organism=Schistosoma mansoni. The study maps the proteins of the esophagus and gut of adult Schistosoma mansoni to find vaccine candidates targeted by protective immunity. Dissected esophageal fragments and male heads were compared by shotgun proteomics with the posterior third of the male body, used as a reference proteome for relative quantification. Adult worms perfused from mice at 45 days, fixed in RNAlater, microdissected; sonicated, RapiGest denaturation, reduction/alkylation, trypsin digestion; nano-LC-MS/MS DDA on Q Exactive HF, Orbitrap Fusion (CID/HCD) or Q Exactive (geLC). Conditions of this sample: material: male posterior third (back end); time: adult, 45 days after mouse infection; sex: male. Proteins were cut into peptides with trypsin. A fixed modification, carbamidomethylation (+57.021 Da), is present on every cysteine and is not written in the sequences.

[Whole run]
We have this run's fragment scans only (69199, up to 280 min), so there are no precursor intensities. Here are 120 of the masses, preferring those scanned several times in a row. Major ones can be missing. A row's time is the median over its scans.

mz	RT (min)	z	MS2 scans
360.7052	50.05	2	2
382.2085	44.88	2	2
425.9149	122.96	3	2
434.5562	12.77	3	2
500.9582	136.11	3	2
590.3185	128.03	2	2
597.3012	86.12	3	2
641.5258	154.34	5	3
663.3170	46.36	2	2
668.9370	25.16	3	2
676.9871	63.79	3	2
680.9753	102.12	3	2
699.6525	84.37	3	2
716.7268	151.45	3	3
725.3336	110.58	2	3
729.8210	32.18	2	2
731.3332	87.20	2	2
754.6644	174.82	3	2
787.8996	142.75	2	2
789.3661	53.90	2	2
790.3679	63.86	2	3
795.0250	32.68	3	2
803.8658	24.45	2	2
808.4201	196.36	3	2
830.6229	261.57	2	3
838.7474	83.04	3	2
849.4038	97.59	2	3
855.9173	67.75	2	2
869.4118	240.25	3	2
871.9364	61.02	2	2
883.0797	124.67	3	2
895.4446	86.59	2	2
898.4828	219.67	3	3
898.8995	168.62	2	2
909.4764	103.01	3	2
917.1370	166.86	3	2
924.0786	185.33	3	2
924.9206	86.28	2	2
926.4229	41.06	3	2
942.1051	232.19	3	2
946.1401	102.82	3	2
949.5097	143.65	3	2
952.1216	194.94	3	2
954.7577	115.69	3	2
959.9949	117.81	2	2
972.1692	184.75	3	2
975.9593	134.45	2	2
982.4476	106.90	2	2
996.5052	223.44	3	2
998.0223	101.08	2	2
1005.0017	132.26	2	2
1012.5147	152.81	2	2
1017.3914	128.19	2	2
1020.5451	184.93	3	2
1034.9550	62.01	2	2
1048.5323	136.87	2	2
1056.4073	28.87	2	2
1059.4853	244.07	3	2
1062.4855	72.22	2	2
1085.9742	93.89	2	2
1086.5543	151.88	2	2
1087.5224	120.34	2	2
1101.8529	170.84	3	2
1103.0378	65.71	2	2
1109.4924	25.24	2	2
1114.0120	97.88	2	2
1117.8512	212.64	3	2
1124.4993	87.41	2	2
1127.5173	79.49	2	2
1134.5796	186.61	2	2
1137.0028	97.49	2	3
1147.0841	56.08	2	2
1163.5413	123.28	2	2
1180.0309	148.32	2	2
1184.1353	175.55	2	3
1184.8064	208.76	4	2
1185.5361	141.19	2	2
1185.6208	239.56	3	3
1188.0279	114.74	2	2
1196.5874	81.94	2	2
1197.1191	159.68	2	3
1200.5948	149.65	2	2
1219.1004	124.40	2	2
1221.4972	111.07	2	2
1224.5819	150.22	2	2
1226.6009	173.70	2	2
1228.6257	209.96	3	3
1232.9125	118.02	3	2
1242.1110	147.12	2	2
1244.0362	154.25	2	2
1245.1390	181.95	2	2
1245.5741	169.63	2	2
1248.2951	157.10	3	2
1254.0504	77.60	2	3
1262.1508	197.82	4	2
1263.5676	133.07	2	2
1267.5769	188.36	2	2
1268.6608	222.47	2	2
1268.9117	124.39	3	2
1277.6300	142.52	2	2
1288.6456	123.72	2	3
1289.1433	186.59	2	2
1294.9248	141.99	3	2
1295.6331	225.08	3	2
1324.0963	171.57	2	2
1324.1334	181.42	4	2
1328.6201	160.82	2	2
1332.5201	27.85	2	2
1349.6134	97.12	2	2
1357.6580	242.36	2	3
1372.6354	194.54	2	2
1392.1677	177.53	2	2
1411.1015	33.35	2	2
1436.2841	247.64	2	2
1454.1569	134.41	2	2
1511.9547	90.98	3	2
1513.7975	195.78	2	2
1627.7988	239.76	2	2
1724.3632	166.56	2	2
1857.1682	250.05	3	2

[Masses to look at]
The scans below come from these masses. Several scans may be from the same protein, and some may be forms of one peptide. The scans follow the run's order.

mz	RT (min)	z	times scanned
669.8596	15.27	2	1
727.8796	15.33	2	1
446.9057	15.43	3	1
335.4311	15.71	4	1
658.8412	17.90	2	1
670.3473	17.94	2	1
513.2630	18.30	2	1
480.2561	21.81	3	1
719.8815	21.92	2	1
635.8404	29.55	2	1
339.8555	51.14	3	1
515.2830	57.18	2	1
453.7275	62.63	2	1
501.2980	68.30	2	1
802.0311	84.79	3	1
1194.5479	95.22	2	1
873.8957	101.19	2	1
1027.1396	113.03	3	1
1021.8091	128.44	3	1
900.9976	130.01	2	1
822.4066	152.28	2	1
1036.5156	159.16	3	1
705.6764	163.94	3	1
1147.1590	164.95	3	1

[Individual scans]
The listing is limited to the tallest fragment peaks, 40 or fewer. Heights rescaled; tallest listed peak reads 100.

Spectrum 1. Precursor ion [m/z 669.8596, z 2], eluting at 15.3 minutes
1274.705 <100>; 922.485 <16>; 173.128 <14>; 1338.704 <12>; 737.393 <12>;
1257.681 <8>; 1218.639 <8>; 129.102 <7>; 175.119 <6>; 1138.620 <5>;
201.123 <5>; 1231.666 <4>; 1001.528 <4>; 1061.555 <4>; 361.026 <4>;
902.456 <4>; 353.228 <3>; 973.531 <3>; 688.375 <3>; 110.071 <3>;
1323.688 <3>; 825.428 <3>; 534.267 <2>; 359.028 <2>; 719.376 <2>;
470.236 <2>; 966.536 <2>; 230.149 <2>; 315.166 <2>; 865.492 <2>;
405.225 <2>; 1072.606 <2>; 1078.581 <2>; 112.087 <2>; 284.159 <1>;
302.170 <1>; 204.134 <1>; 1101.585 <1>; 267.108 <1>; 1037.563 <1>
Annotation: y1 at 175.119; y7 at 688.375; y8 at 825.428; y9 at 922.485; y10 at 1078.581; y10-NH3 at 1061.555; b3-CH4SO at 353.228; b9-CH4SO at 902.456; b10-CH4SO at 1001.528; precursor at 1338.704; immonium H at 110.071; immonium R-NH3 at 112.087
Peptide matches:
1. IM[Oxidation]RPHGNSGVVR - 0.90
Protein: Large ribosomal subunit protein eL33 (G4LY60)
Probable second peptide in the scan: TVTATKPGLHEGK [z=2] - b2 at 201.123; y2 at 204.134; b3 at 302.170; y4 at 470.236; y7 at 737.393; y8 at 865.492; y9 at 966.536; y11 at 1138.620

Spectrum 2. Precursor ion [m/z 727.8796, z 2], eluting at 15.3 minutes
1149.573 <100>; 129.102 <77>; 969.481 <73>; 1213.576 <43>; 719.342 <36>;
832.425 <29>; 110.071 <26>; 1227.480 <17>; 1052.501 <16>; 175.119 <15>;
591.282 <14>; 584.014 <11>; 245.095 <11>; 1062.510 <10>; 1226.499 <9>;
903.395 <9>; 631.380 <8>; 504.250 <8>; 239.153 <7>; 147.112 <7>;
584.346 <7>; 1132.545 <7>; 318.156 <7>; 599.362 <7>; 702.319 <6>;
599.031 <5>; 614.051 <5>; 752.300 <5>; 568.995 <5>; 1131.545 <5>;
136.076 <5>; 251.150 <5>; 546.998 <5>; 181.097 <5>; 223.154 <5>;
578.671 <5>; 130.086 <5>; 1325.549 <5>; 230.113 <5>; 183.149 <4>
Annotation: y1 at 175.119; y4 at 504.250; y5 at 591.282; y6 at 719.342; y7 at 832.425; y8 at 969.481; y10 at 1213.576; y6-NH3 at 702.319; b10-NH3 at 1149.573; internal HL-CO at 223.154; internal PM[Oxidation] at 245.095; internal HL at 251.150; immonium H at 110.071
Peptide matches:
1. KLPM[Oxidation]HLQSSQNR - 0.99
Protein: dihydropyrimidinase (G4VES1)

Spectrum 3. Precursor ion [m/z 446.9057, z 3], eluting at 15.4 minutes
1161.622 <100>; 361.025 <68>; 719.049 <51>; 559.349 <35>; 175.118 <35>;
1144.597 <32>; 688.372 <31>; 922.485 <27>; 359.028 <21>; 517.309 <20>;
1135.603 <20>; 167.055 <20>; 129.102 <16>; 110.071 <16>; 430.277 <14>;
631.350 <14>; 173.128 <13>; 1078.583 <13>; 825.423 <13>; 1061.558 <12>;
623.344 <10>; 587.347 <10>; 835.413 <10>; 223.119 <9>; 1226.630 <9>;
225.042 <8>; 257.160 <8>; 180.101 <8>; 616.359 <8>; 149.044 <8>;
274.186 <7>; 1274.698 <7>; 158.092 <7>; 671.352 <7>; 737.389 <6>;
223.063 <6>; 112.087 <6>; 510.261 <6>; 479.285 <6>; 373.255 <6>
Same neutral mass as scan 1, in a different charge state and at about the same time. The peaks in common include that scan's y1, y7, y8, y9 and y10.
Annotation: y1 at 175.118; y2 at 274.186; y3 at 373.255; y4 at 430.277; y5 at 517.309; y6 at 631.350; y7 at 688.372; y8 at 825.423; y9 at 922.485; y10 at 1078.583; y1-NH3 at 158.092; y2-NH3 at 257.160; y10-NH3 at 1061.558; y11-CH4SO at 1161.622; immonium H at 110.071; immonium R-NH3 at 112.087
Peptide matches:
1. IM[Oxidation]RPHGNSGVVR - 0.99
Protein: Large ribosomal subunit protein eL33 (G4LY60)

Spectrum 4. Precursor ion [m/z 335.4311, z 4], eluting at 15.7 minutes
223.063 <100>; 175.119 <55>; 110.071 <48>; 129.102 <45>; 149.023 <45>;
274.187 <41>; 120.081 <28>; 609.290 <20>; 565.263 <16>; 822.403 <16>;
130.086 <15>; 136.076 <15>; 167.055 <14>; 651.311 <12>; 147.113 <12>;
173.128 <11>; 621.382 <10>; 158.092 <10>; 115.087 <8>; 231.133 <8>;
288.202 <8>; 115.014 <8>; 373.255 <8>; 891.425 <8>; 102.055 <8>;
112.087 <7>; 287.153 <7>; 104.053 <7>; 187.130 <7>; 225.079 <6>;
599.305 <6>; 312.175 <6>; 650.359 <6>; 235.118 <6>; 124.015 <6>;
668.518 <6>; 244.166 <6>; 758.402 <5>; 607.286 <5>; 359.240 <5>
Same neutral mass as scan 3, in a different charge state and at about the same time. The peaks in common include that scan's y1, y2 and y3.
Annotation: y1 at 175.119; y2 at 274.187; y3 at 373.255; y3²⁺ at 187.130; b7 at 822.403; y1-NH3 at 158.092; b7-CH4SO at 758.402; b8-H2O at 891.425; immonium M at 104.053; immonium H at 110.071; immonium R-NH3 at 112.087
Peptide matches:
1. IM[Oxidation]RPHGNSGVVR - 0.90
Protein: Large ribosomal subunit protein eL33 (G4LY60)

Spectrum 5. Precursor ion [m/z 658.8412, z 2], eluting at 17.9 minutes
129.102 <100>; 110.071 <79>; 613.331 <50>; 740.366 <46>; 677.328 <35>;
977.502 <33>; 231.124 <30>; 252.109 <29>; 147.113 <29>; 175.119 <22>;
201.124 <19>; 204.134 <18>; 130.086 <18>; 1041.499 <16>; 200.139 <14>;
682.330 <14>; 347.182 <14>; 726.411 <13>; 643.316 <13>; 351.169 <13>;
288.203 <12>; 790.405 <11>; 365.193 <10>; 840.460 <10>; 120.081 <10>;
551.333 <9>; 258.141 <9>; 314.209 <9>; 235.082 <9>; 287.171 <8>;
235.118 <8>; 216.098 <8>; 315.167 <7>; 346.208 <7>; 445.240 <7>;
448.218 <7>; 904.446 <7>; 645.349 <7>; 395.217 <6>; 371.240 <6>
Annotation: y1 at 147.113; y2 at 204.134; y3 at 351.169; y7 at 677.328; y8 at 790.405; y9 at 904.446; y10 at 1041.499; y1-H2O at 129.102; y1-NH3 at 130.086; y3-CH4SO at 287.171; y5-CH4SO at 445.240; y7-CH4SO at 613.331; y8-CH4SO at 726.411; y9-CH4SO at 840.460; b3-H2O at 395.217; internal HNL at 365.193; immonium H at 110.071; immonium F at 120.081
Peptide matches:
1. FKHNLPASAM[Oxidation]GK - 0.99
Protein: Large ribosomal subunit protein eL33 (G4LY60)

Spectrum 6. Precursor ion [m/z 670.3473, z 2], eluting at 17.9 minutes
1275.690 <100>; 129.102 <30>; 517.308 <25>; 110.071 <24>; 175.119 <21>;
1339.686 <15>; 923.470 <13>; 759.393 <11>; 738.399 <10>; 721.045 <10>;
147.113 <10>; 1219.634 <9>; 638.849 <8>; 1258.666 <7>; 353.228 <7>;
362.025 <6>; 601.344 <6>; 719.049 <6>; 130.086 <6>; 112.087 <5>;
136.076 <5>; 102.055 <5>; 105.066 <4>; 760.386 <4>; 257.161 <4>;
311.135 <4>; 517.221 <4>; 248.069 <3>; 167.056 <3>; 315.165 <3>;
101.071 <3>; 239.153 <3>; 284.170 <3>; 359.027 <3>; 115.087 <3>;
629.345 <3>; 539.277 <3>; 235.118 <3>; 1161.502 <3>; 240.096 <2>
Compared with scan 3, this peptide measures about 0.98 Da heavier. The peaks in common include scan 3's y1 and y5. Moved by the same mass: scan 3's y9 to 923.470.
Annotation: y1 at 175.119; y5 at 517.308; y9 at 923.470; y2-NH3 at 257.161; b3-CH4SO at 353.228; b7-CH4SO at 759.393; precursor at 1339.686; immonium H at 110.071; immonium R-NH3 at 112.087
Peptide matches:
1. IM[Oxidation]RPHGN[Deamidated]SGVVR - 0.65
Protein: Large ribosomal subunit protein eL33 (G4LY60), if the peptide is right

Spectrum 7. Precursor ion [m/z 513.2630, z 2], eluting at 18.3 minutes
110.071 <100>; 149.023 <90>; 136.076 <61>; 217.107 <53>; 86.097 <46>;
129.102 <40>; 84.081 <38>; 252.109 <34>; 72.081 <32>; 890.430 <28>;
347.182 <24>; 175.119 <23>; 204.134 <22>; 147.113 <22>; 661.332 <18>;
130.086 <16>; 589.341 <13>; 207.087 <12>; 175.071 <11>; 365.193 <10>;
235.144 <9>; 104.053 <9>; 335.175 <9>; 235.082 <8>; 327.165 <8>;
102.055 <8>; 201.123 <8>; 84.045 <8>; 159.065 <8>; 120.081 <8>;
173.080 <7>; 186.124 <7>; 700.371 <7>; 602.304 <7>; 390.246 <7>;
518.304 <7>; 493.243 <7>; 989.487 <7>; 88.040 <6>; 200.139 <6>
Annotation: y1 at 147.113; y2 at 204.134; y3 at 335.175; y5 at 493.243; y7 at 661.332; b2 at 252.109; b3 at 365.193; y1-H2O at 129.102; y1-NH3 at 130.086; y2-H2O at 186.124; b2-NH3 at 235.082; b3-H2O at 347.182; b6-H2O at 602.304; internal PASA at 327.165; immonium K-NH3 at 84.081; immonium L/I at 86.097; immonium M at 104.053; immonium H at 110.071
Peptide matches:
1. HNLPASAMGK - 0.99
Protein: Large ribosomal subunit protein eL33 (G4LY60)

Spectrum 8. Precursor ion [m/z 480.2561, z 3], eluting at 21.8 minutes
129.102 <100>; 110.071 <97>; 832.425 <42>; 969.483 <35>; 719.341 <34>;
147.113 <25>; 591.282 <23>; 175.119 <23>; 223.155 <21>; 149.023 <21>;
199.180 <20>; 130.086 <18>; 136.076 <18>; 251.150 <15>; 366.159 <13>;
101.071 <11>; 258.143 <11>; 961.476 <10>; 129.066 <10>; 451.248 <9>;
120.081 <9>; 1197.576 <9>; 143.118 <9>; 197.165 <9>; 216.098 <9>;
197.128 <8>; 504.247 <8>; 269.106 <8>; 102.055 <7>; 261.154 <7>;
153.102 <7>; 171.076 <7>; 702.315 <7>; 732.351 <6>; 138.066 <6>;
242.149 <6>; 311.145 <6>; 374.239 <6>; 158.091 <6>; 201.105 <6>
Against scan 2, the neutral mass is about 16.00 Da lighter. The peaks in common include scan 2's y1, y4, y5, y6, y7 and y8. Shifted by that mass: scan 2's y10 to 1197.576.
Annotation: y1 at 175.119; y4 at 504.247; y5 at 591.282; y6 at 719.341; y7 at 832.425; y8 at 969.483; y10 at 1197.576; y1-NH3 at 158.091; y6-NH3 at 702.315; internal QS at 216.098; internal HL-CO at 223.155; internal LQ at 242.149; internal HL at 251.150; internal MH at 269.106; internal PMH at 366.159; immonium Q at 101.071; immonium H at 110.071
Peptide matches:
1. KLPMHLQSSQNR - 0.99
Protein: dihydropyrimidinase (G4VES1)

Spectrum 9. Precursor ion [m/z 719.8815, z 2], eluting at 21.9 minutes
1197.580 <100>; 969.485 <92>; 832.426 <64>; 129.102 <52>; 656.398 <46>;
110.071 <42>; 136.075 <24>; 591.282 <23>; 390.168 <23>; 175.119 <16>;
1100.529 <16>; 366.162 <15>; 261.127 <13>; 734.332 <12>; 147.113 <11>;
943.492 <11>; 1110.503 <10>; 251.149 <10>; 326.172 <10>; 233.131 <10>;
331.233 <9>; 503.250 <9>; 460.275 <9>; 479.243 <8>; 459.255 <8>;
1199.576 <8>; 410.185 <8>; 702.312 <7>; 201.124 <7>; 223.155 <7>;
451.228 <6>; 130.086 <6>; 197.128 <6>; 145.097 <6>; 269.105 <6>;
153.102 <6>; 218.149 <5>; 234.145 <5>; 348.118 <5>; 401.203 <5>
The same neutral mass as scan 8, at another charge and at about the same time. Shared peaks include scan 8's y1, y5, y7, y8 and y10.
Annotation: y1 at 175.119; y5 at 591.282; y7 at 832.426; y8 at 969.485; y9 at 1100.529; y10 at 1197.580; y6-NH3 at 702.312; b8-H2O²⁺ at 459.255; internal HL-CO at 223.155; internal HL at 251.149; internal MH at 269.105; internal LPMH at 479.243; immonium H at 110.071
Peptide matches:
1. KLPMHLQSSQNR - 0.99
Protein: dihydropyrimidinase (G4VES1)

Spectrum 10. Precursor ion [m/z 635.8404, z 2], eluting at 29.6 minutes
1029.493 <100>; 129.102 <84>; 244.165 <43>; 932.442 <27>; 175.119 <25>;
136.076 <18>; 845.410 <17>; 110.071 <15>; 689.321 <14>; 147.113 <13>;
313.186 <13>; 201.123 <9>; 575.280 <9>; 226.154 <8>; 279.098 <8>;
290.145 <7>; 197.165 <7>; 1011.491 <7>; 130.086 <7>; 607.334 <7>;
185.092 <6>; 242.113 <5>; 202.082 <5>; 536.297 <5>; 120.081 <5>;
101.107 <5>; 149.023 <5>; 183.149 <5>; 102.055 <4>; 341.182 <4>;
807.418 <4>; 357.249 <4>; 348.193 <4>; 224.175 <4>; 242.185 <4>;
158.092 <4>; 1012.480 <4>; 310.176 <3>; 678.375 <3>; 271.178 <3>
Annotation: y1 at 175.119; y2 at 290.145; y5 at 575.280; y6 at 689.321; y8 at 845.410; y9 at 932.442; y10 at 1029.493; b2 at 242.185; y1-NH3 at 158.092; y10-H2O at 1011.491; b2-H2O at 224.175; a1 at 101.107; internal PS at 185.092; internal PSG at 242.113; internal PSGV at 341.182; immonium E at 102.055
Peptide matches:
1. KIPSGVNGVEDR - 0.99
Protein: dihydropyrimidinase (G4VES1)

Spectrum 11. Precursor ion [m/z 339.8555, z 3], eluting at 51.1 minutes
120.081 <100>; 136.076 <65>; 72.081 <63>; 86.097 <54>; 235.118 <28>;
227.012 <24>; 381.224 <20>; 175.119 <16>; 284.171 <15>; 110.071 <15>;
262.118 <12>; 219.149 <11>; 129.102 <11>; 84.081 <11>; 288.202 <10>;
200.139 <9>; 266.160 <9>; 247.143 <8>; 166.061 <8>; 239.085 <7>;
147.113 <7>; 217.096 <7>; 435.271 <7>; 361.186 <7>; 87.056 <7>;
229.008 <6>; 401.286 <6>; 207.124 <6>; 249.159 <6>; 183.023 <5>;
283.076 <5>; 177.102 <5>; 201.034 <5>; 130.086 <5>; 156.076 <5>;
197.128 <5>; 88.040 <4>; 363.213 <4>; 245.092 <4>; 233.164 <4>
Annotation: y1 at 147.113; y2 at 284.171; y3 at 381.224; b2 at 247.143; b3 at 361.186; y1-H2O at 129.102; y1-NH3 at 130.086; y2-H2O at 266.160; y3-H2O at 363.213; a2 at 219.149; internal PH-CO at 207.124; internal PH at 235.118; internal FN at 262.118; immonium V at 72.081; immonium K-NH3 at 84.081; immonium L/I at 86.097; immonium N at 87.056; immonium H at 110.071; immonium F at 120.081; immonium Y at 136.076
Peptide matches:
1. VFNLYPHK - 0.99
Protein: dihydropyrimidinase (G4VES1)

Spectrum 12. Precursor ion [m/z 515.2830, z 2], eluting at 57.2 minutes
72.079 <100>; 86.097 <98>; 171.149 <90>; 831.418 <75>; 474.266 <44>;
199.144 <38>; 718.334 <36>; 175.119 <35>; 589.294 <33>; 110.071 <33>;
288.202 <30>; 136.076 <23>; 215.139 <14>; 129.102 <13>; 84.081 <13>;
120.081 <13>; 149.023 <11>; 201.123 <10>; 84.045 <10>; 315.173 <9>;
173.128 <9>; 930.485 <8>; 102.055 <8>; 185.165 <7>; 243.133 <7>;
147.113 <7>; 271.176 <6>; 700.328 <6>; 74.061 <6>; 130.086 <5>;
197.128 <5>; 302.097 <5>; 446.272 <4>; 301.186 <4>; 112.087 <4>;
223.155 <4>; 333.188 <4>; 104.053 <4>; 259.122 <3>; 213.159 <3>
Annotation: y1 at 175.119; y2 at 288.202; y4 at 474.266; y5 at 589.294; y6 at 718.334; y7 at 831.418; y8 at 930.485; b2 at 199.144; y2-NH3 at 271.176; y6-H2O at 700.328; a2 at 171.149; internal VL-CO at 185.165; internal VL at 213.159; internal LE-CO at 215.139; internal LE at 243.133; internal EDG at 302.097; immonium V at 72.079; immonium E-H2O at 84.045; immonium L/I at 86.097; immonium E at 102.055; immonium R-NH3 at 112.087
Peptide matches:
1. VVLEDGELR - 0.99
Protein: dihydropyrimidinase (G4VES1)

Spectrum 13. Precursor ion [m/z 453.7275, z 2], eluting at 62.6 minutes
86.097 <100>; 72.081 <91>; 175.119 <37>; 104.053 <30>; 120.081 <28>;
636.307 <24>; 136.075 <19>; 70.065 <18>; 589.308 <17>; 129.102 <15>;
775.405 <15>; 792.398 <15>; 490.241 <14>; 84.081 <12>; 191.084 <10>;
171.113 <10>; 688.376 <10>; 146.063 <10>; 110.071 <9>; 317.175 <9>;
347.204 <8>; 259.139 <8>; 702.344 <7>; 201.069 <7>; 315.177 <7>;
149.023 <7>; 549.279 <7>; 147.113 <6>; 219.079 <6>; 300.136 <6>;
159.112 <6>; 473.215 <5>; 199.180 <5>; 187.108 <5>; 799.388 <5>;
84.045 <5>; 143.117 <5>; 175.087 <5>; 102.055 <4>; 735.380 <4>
Annotation: y1 at 175.119; y3 at 490.241; y4 at 589.308; y5 at 688.376; y6 at 775.405; b2 at 219.079; y3-NH3 at 473.215; b2-H2O at 201.069; b3-H2O at 300.136; a2 at 191.084; internal SV-CO at 159.112; internal SV at 187.108; immonium V at 72.081; immonium E-H2O at 84.045; immonium E at 102.055; immonium M at 104.053
Peptide matches:
1. MSVVWER - 0.99
Protein: dihydropyrimidinase (G4VES1)

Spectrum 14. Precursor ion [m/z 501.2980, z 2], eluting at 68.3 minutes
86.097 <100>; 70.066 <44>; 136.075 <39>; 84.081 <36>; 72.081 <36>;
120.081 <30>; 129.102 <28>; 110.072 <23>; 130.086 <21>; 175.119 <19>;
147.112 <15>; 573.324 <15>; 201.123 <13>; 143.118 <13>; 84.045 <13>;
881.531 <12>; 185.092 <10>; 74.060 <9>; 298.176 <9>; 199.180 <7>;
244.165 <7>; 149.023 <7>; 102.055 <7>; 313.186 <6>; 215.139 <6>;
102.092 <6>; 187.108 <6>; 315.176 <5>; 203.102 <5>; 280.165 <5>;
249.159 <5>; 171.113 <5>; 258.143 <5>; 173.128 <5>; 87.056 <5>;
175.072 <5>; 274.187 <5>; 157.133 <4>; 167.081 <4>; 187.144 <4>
Annotation: y1 at 147.112; y5 at 573.324; b2 at 203.102; y1-H2O at 129.102; y1-NH3 at 130.086; y2-H2O at 258.143; b2-H2O at 185.092; b3-H2O at 298.176; a1 at 74.060; immonium P at 70.066; immonium E-H2O at 84.045; immonium K-NH3 at 84.081; immonium L/I at 86.097; immonium E at 102.055
Peptide matches:
1. TTILPSIEK - 0.90
Protein: alanine transaminase (G4VPX8)

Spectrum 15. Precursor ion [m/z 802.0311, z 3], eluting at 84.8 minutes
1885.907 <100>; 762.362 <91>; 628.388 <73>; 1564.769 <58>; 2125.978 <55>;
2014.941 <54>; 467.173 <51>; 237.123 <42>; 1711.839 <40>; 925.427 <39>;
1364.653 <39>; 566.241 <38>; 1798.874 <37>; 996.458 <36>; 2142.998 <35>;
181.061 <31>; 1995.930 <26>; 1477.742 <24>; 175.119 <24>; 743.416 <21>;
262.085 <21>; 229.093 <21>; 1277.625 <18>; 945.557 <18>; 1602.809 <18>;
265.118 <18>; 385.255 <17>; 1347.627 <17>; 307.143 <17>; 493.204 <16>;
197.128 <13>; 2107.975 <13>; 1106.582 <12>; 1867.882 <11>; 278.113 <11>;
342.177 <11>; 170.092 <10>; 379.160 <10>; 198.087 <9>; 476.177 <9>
Annotation: y1 at 175.119; y3 at 385.255; y5 at 628.388; y6 at 743.416; y11 at 1277.625; y12 at 1364.653; y13 at 1477.742; y14 at 1564.769; y15 at 1711.839; y16 at 1798.874; y17 at 1885.907; y18 at 2014.941; y19 at 2142.998; b2 at 262.085; y12-NH3 at 1347.627; y17-H2O at 1867.882; y19-NH3 at 2125.978; b2-CH4SO at 198.087
Peptide matches:
1. NM[Oxidation]QESSFSLSGAQYDDSRPIR - 0.99
Protein: dihydropyrimidinase (G4VES1)

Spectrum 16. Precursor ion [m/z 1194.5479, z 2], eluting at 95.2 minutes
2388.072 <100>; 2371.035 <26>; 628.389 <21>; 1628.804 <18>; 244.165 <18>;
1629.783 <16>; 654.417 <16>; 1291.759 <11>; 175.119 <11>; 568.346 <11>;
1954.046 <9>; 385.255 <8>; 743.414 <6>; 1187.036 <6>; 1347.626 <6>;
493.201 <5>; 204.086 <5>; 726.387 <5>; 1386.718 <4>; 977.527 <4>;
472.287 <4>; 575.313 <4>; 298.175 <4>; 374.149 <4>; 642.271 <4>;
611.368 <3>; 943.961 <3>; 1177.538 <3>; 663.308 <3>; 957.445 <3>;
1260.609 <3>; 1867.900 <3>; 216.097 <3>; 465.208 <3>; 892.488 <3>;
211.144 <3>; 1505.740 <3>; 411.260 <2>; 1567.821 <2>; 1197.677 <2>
Against scan 15, this peptide measures about 15.99 Da lighter. Shared peaks include scan 15's y1, y3, y5 and y6.
Annotation: y1 at 175.119; y3 at 385.255; y5 at 628.389; y6 at 743.414; b3 at 374.149; y6-NH3 at 726.387; y12-NH3 at 1347.626; y17-H2O at 1867.900; precursor at 2388.072
Peptide matches:
1. NMQESSFSLSGAQYDDSRPIR - 0.90
Protein: dihydropyrimidinase (G4VES1)

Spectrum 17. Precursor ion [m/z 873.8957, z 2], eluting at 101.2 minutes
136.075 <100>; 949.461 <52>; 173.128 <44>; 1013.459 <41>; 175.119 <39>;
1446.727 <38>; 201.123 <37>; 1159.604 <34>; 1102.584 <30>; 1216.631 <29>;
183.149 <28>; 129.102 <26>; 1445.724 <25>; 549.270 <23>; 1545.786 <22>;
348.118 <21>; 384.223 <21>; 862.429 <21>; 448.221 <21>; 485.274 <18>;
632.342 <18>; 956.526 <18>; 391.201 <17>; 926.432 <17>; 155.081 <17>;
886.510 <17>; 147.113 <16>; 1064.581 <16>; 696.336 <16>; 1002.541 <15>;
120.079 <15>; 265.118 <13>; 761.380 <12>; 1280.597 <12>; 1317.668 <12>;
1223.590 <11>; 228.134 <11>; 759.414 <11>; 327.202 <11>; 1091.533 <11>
Annotation: y1 at 147.113; y3 at 391.201; y4 at 448.221; y5 at 549.270; y6 at 696.336; y8 at 926.432; y9 at 1013.459; y11 at 1223.590; y1-H2O at 129.102; y3-CH4SO at 327.202; y4-CH4SO at 384.223; y5-CH4SO at 485.274; y6-CH4SO at 632.342; y7-CH4SO at 761.380; y8-CH4SO at 862.429; y9-CH4SO at 949.461; y11-CH4SO at 1159.604; y13-CH4SO at 1317.668; b3-H2O at 348.118; immonium F at 120.079; immonium Y at 136.075
Peptide matches:
1. DSYTGPISTEFTGPM[Oxidation]K - 0.99
Protein: dihydropyrimidinase (G4VES1)

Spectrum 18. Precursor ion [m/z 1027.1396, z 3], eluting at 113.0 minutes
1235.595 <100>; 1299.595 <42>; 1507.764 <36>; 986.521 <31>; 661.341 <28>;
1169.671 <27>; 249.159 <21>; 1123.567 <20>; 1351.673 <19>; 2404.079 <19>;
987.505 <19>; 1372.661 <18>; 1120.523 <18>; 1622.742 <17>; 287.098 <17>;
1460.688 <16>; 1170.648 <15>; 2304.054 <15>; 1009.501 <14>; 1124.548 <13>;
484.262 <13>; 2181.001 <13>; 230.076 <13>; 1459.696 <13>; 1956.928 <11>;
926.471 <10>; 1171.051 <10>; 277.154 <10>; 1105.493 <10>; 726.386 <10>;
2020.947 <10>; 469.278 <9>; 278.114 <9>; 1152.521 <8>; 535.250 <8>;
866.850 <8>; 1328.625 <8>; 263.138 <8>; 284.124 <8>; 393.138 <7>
Annotation: y4 at 484.262; y6 at 726.386; y8 at 926.471; y11 at 1299.595; y21 at 2404.079; b2 at 277.154; y9-CH4SO at 1009.501; y11-CH4SO at 1235.595; y12-CH4SO at 1372.661; y13-CH4SO at 1459.696; y14-CH4SO at 1622.742; a2 at 249.159; y13-CH4SO M+1 at 1460.688
Peptide matches:
1. IYNDGITGPEGYLYSHPEM[Oxidation]AEIEATHR - 0.60
Protein: dihydropyrimidinase (G4VES1), if the peptide is right
Probable second peptide in the scan: YVATLGVEVHPLDFHTTR [z=2] - b2 at 263.138; y5 at 661.341; y9 at 1123.567; y11 at 1351.673; y13 at 1507.764

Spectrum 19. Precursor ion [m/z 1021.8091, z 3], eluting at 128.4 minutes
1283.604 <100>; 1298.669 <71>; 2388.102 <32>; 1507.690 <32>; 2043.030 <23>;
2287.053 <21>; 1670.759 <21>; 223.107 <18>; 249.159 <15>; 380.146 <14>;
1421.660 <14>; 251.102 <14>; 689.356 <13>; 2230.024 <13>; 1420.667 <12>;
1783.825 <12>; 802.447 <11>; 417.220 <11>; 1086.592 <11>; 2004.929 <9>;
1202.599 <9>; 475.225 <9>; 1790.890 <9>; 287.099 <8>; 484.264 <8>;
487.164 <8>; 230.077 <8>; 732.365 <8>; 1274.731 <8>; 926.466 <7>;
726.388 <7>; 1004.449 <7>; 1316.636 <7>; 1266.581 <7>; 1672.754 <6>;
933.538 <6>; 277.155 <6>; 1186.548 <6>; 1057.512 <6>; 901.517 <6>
Annotation: y4 at 484.264; y6 at 726.388; y8 at 926.466; y9 at 1057.512; y10 at 1186.548; y11 at 1283.604; y12 at 1420.667; y13 at 1507.690; y14 at 1670.759; y15 at 1783.825; y19 at 2230.024; y20 at 2287.053; y21 at 2388.102; b2 at 277.155; y11-NH3 at 1266.581; a2 at 249.159; internal YS-CO at 223.107; internal ND at 230.077; internal YS at 251.102; internal NDG at 287.099; y12 M+1 at 1421.660
Peptide matches:
1. IYNDGITGPEGYLYSHPEMAEIEATHR - 0.99
Protein: dihydropyrimidinase (G4VES1)

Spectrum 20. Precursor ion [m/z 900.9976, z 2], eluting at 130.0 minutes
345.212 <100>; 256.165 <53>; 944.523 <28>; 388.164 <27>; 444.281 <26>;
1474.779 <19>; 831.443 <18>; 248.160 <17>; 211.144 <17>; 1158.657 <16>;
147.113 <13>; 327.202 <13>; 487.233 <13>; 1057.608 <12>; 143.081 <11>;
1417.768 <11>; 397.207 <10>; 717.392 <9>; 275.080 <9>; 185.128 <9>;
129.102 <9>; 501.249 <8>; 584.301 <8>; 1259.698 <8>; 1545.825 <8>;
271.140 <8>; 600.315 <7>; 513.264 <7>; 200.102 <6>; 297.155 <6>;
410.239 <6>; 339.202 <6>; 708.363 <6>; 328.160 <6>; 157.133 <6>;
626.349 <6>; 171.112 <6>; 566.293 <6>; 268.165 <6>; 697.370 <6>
Annotation: y1 at 147.113; y2 at 248.160; y3 at 345.212; y4 at 444.281; y6 at 717.392; y7 at 831.443; y8 at 944.523; y9 at 1057.608; y10 at 1158.657; y11 at 1259.698; y13 at 1417.768; y14 at 1474.779; y15 at 1545.825; b2 at 143.081; b3 at 256.165; b4 at 327.202; y1-H2O at 129.102; internal AL-CO at 157.133; internal AL at 185.128; internal NC at 275.080; internal INC at 388.164; internal NCIV at 487.233; internal IINC at 501.249
Peptide matches:
1. AALAGGTTTIINCIVPTK - 0.99
Protein: dihydropyrimidinase (G4VES1)

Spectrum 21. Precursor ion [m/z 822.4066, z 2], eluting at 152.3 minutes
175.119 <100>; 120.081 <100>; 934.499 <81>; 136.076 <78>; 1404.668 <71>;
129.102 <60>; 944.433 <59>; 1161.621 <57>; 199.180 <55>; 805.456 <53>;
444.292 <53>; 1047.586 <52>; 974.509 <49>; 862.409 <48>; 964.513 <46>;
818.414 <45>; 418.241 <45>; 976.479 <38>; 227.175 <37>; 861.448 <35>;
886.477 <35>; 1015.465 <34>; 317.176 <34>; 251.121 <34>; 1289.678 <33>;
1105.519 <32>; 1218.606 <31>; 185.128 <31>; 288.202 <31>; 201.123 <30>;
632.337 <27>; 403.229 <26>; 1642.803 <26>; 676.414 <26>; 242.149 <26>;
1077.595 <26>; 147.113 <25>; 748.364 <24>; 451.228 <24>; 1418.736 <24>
Annotation: y1 at 175.119; y2 at 288.202; y4 at 444.292; y8 at 964.513; y9 at 1077.595; y11²⁺ at 632.337; a2 at 251.121; precursor at 1642.803; immonium F at 120.081; immonium Y at 136.076
Peptide matches:
1. MFTADIYIEDGVIR as its M+1 isotope - 0.75
Protein: dihydropyrimidinase (G4VES1), if the peptide is right

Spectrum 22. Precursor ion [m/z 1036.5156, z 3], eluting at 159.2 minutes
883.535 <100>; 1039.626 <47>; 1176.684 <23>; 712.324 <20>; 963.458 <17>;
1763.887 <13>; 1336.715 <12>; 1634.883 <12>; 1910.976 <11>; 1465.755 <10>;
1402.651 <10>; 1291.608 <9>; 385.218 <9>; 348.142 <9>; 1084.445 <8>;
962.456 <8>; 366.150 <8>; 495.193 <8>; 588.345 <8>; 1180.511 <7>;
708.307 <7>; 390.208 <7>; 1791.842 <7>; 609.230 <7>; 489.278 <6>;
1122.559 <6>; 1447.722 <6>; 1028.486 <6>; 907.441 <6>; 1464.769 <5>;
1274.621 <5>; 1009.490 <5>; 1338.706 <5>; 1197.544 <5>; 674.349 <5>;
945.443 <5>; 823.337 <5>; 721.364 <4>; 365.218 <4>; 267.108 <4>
Annotation: y4 at 390.208; y5 at 489.278; y6 at 588.345; y9 at 883.535; y11 at 1039.626; y12 at 1176.684; y13 at 1336.715; y14 at 1464.769; y16 at 1634.883; y18 at 1910.976; b3 at 366.150; b4 at 495.193; b5 at 609.230; b6 at 708.307; b7 at 823.337; b9 at 1084.445; b10 at 1197.544; b3-H2O at 348.142; b10-NH3 at 1180.511; internal HE at 267.108
Peptide matches:
1. NNHENVDFNIFEGLQCHGVPVVVVSAGR - 0.90
Protein: dihydropyrimidinase (G4VES1)

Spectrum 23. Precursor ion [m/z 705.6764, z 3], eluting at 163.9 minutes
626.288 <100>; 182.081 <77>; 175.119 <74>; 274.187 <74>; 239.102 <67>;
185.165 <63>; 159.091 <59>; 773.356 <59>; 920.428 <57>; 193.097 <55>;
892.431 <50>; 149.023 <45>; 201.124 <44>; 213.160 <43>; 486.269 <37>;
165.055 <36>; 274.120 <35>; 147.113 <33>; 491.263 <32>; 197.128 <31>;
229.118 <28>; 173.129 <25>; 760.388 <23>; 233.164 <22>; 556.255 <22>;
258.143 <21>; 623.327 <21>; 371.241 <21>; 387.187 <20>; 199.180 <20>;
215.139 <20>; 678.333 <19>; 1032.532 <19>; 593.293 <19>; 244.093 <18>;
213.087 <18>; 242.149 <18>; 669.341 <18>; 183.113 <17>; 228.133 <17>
Annotation: y1 at 147.113; y8 at 1032.532; b6 at 626.288; b7 at 773.356; b7²⁺ at 387.187; b8 at 920.428; y2-H2O at 258.143; a8 at 892.431
Peptide matches:
1. RGEAPDFFYCLQLLEEK - 0.90
Protein: alanine transaminase (G4VPX8)

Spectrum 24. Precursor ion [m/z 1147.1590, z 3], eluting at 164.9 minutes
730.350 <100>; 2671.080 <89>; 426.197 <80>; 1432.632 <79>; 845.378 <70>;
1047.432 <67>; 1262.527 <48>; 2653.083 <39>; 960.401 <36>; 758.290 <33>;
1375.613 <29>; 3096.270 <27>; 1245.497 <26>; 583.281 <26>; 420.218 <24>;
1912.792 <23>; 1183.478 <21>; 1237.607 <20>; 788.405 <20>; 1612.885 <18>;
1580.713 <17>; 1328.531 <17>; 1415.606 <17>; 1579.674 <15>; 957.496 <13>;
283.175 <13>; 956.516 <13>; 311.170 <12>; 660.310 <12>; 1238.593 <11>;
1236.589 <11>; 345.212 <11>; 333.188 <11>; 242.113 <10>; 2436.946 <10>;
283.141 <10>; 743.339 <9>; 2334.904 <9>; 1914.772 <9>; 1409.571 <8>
Annotation: y3 at 333.188; y4 at 420.218; y5 at 583.281; y6 at 730.350; y7 at 845.378; y8 at 960.401; y9 at 1047.432; y11 at 1262.527; y12 at 1375.613; y13 at 1432.632; y21 at 2436.946; y23 at 2671.080; y28 at 3096.270; y5-H2O²⁺ at 283.141; y11-NH3 at 1245.497; y13-NH3 at 1415.606; y23-H2O at 2653.083; internal PGGV at 311.170; internal PGGVD at 426.197; internal PHTCFD at 758.290
Peptide matches:
1. MVIPGGVDPHTCFDSSCFGLNTSDDFYSGTR - 0.90
Protein: dihydropyrimidinase (G4VES1)

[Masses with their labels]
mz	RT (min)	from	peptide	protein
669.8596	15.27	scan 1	IM[Oxidation]RPHGNSGVVR	Large ribosomal subunit protein eL33 (G4LY60)
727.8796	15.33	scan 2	KLPM[Oxidation]HLQSSQNR	dihydropyrimidinase (G4VES1)
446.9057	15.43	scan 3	IM[Oxidation]RPHGNSGVVR	Large ribosomal subunit protein eL33 (G4LY60)
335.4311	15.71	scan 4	IM[Oxidation]RPHGNSGVVR	Large ribosomal subunit protein eL33 (G4LY60)
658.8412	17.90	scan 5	FKHNLPASAM[Oxidation]GK	Large ribosomal subunit protein eL33 (G4LY60)
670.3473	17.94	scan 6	IM[Oxidation]RPHGN[Deamidated]SGVVR (uncertain)	Large ribosomal subunit protein eL33 (G4LY60), if the peptide is right
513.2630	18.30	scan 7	HNLPASAMGK	Large ribosomal subunit protein eL33 (G4LY60)
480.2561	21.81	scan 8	KLPMHLQSSQNR	dihydropyrimidinase (G4VES1)
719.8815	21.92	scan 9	KLPMHLQSSQNR	dihydropyrimidinase (G4VES1)
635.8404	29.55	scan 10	KIPSGVNGVEDR	dihydropyrimidinase (G4VES1)
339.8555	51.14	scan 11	VFNLYPHK	dihydropyrimidinase (G4VES1)
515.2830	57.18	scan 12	VVLEDGELR	dihydropyrimidinase (G4VES1)
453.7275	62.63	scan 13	MSVVWER	dihydropyrimidinase (G4VES1)
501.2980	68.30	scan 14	TTILPSIEK	alanine transaminase (G4VPX8)
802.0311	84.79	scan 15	NM[Oxidation]QESSFSLSGAQYDDSRPIR	dihydropyrimidinase (G4VES1)
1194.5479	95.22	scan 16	NMQESSFSLSGAQYDDSRPIR	dihydropyrimidinase (G4VES1)
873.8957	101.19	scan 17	DSYTGPISTEFTGPM[Oxidation]K	dihydropyrimidinase (G4VES1)
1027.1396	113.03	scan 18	IYNDGITGPEGYLYSHPEM[Oxidation]AEIEATHR (uncertain)	dihydropyrimidinase (G4VES1), if the peptide is right
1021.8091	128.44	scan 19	IYNDGITGPEGYLYSHPEMAEIEATHR	dihydropyrimidinase (G4VES1)
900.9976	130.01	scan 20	AALAGGTTTIINCIVPTK	dihydropyrimidinase (G4VES1)
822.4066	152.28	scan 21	MFTADIYIEDGVIR as its M+1 isotope (uncertain)	dihydropyrimidinase (G4VES1), if the peptide is right
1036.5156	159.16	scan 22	NNHENVDFNIFEGLQCHGVPVVVVSAGR	dihydropyrimidinase (G4VES1)
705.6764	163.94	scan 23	RGEAPDFFYCLQLLEEK	alanine transaminase (G4VPX8)
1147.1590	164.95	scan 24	MVIPGGVDPHTCFDSSCFGLNTSDDFYSGTR	dihydropyrimidinase (G4VES1)

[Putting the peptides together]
- Scans 1, 3, 4, 5 and 7: 3 peptides of Large ribosomal subunit protein eL33 (G4LY60). These scans cover residues 92-103 and 106-117 of its 128 residues. Scan 6 may belong here too.
- Scans 2, 8, 9, 10, 11, 12, 13, 15, 16, 17, 19, 20, 22 and 24: 11 peptides of dihydropyrimidinase (G4VES1). These scans cover residues 12-23, 71-119, 218-244, 356-374, 397-404, 430-466, 503-518 and 550-570 of its 587 residues. Scans 18 and 21 may belong here too.
- Scans 14 and 23: 2 peptides of alanine transaminase (G4VPX8). These scans cover residues 416-432 and 453-461 of its 481 residues.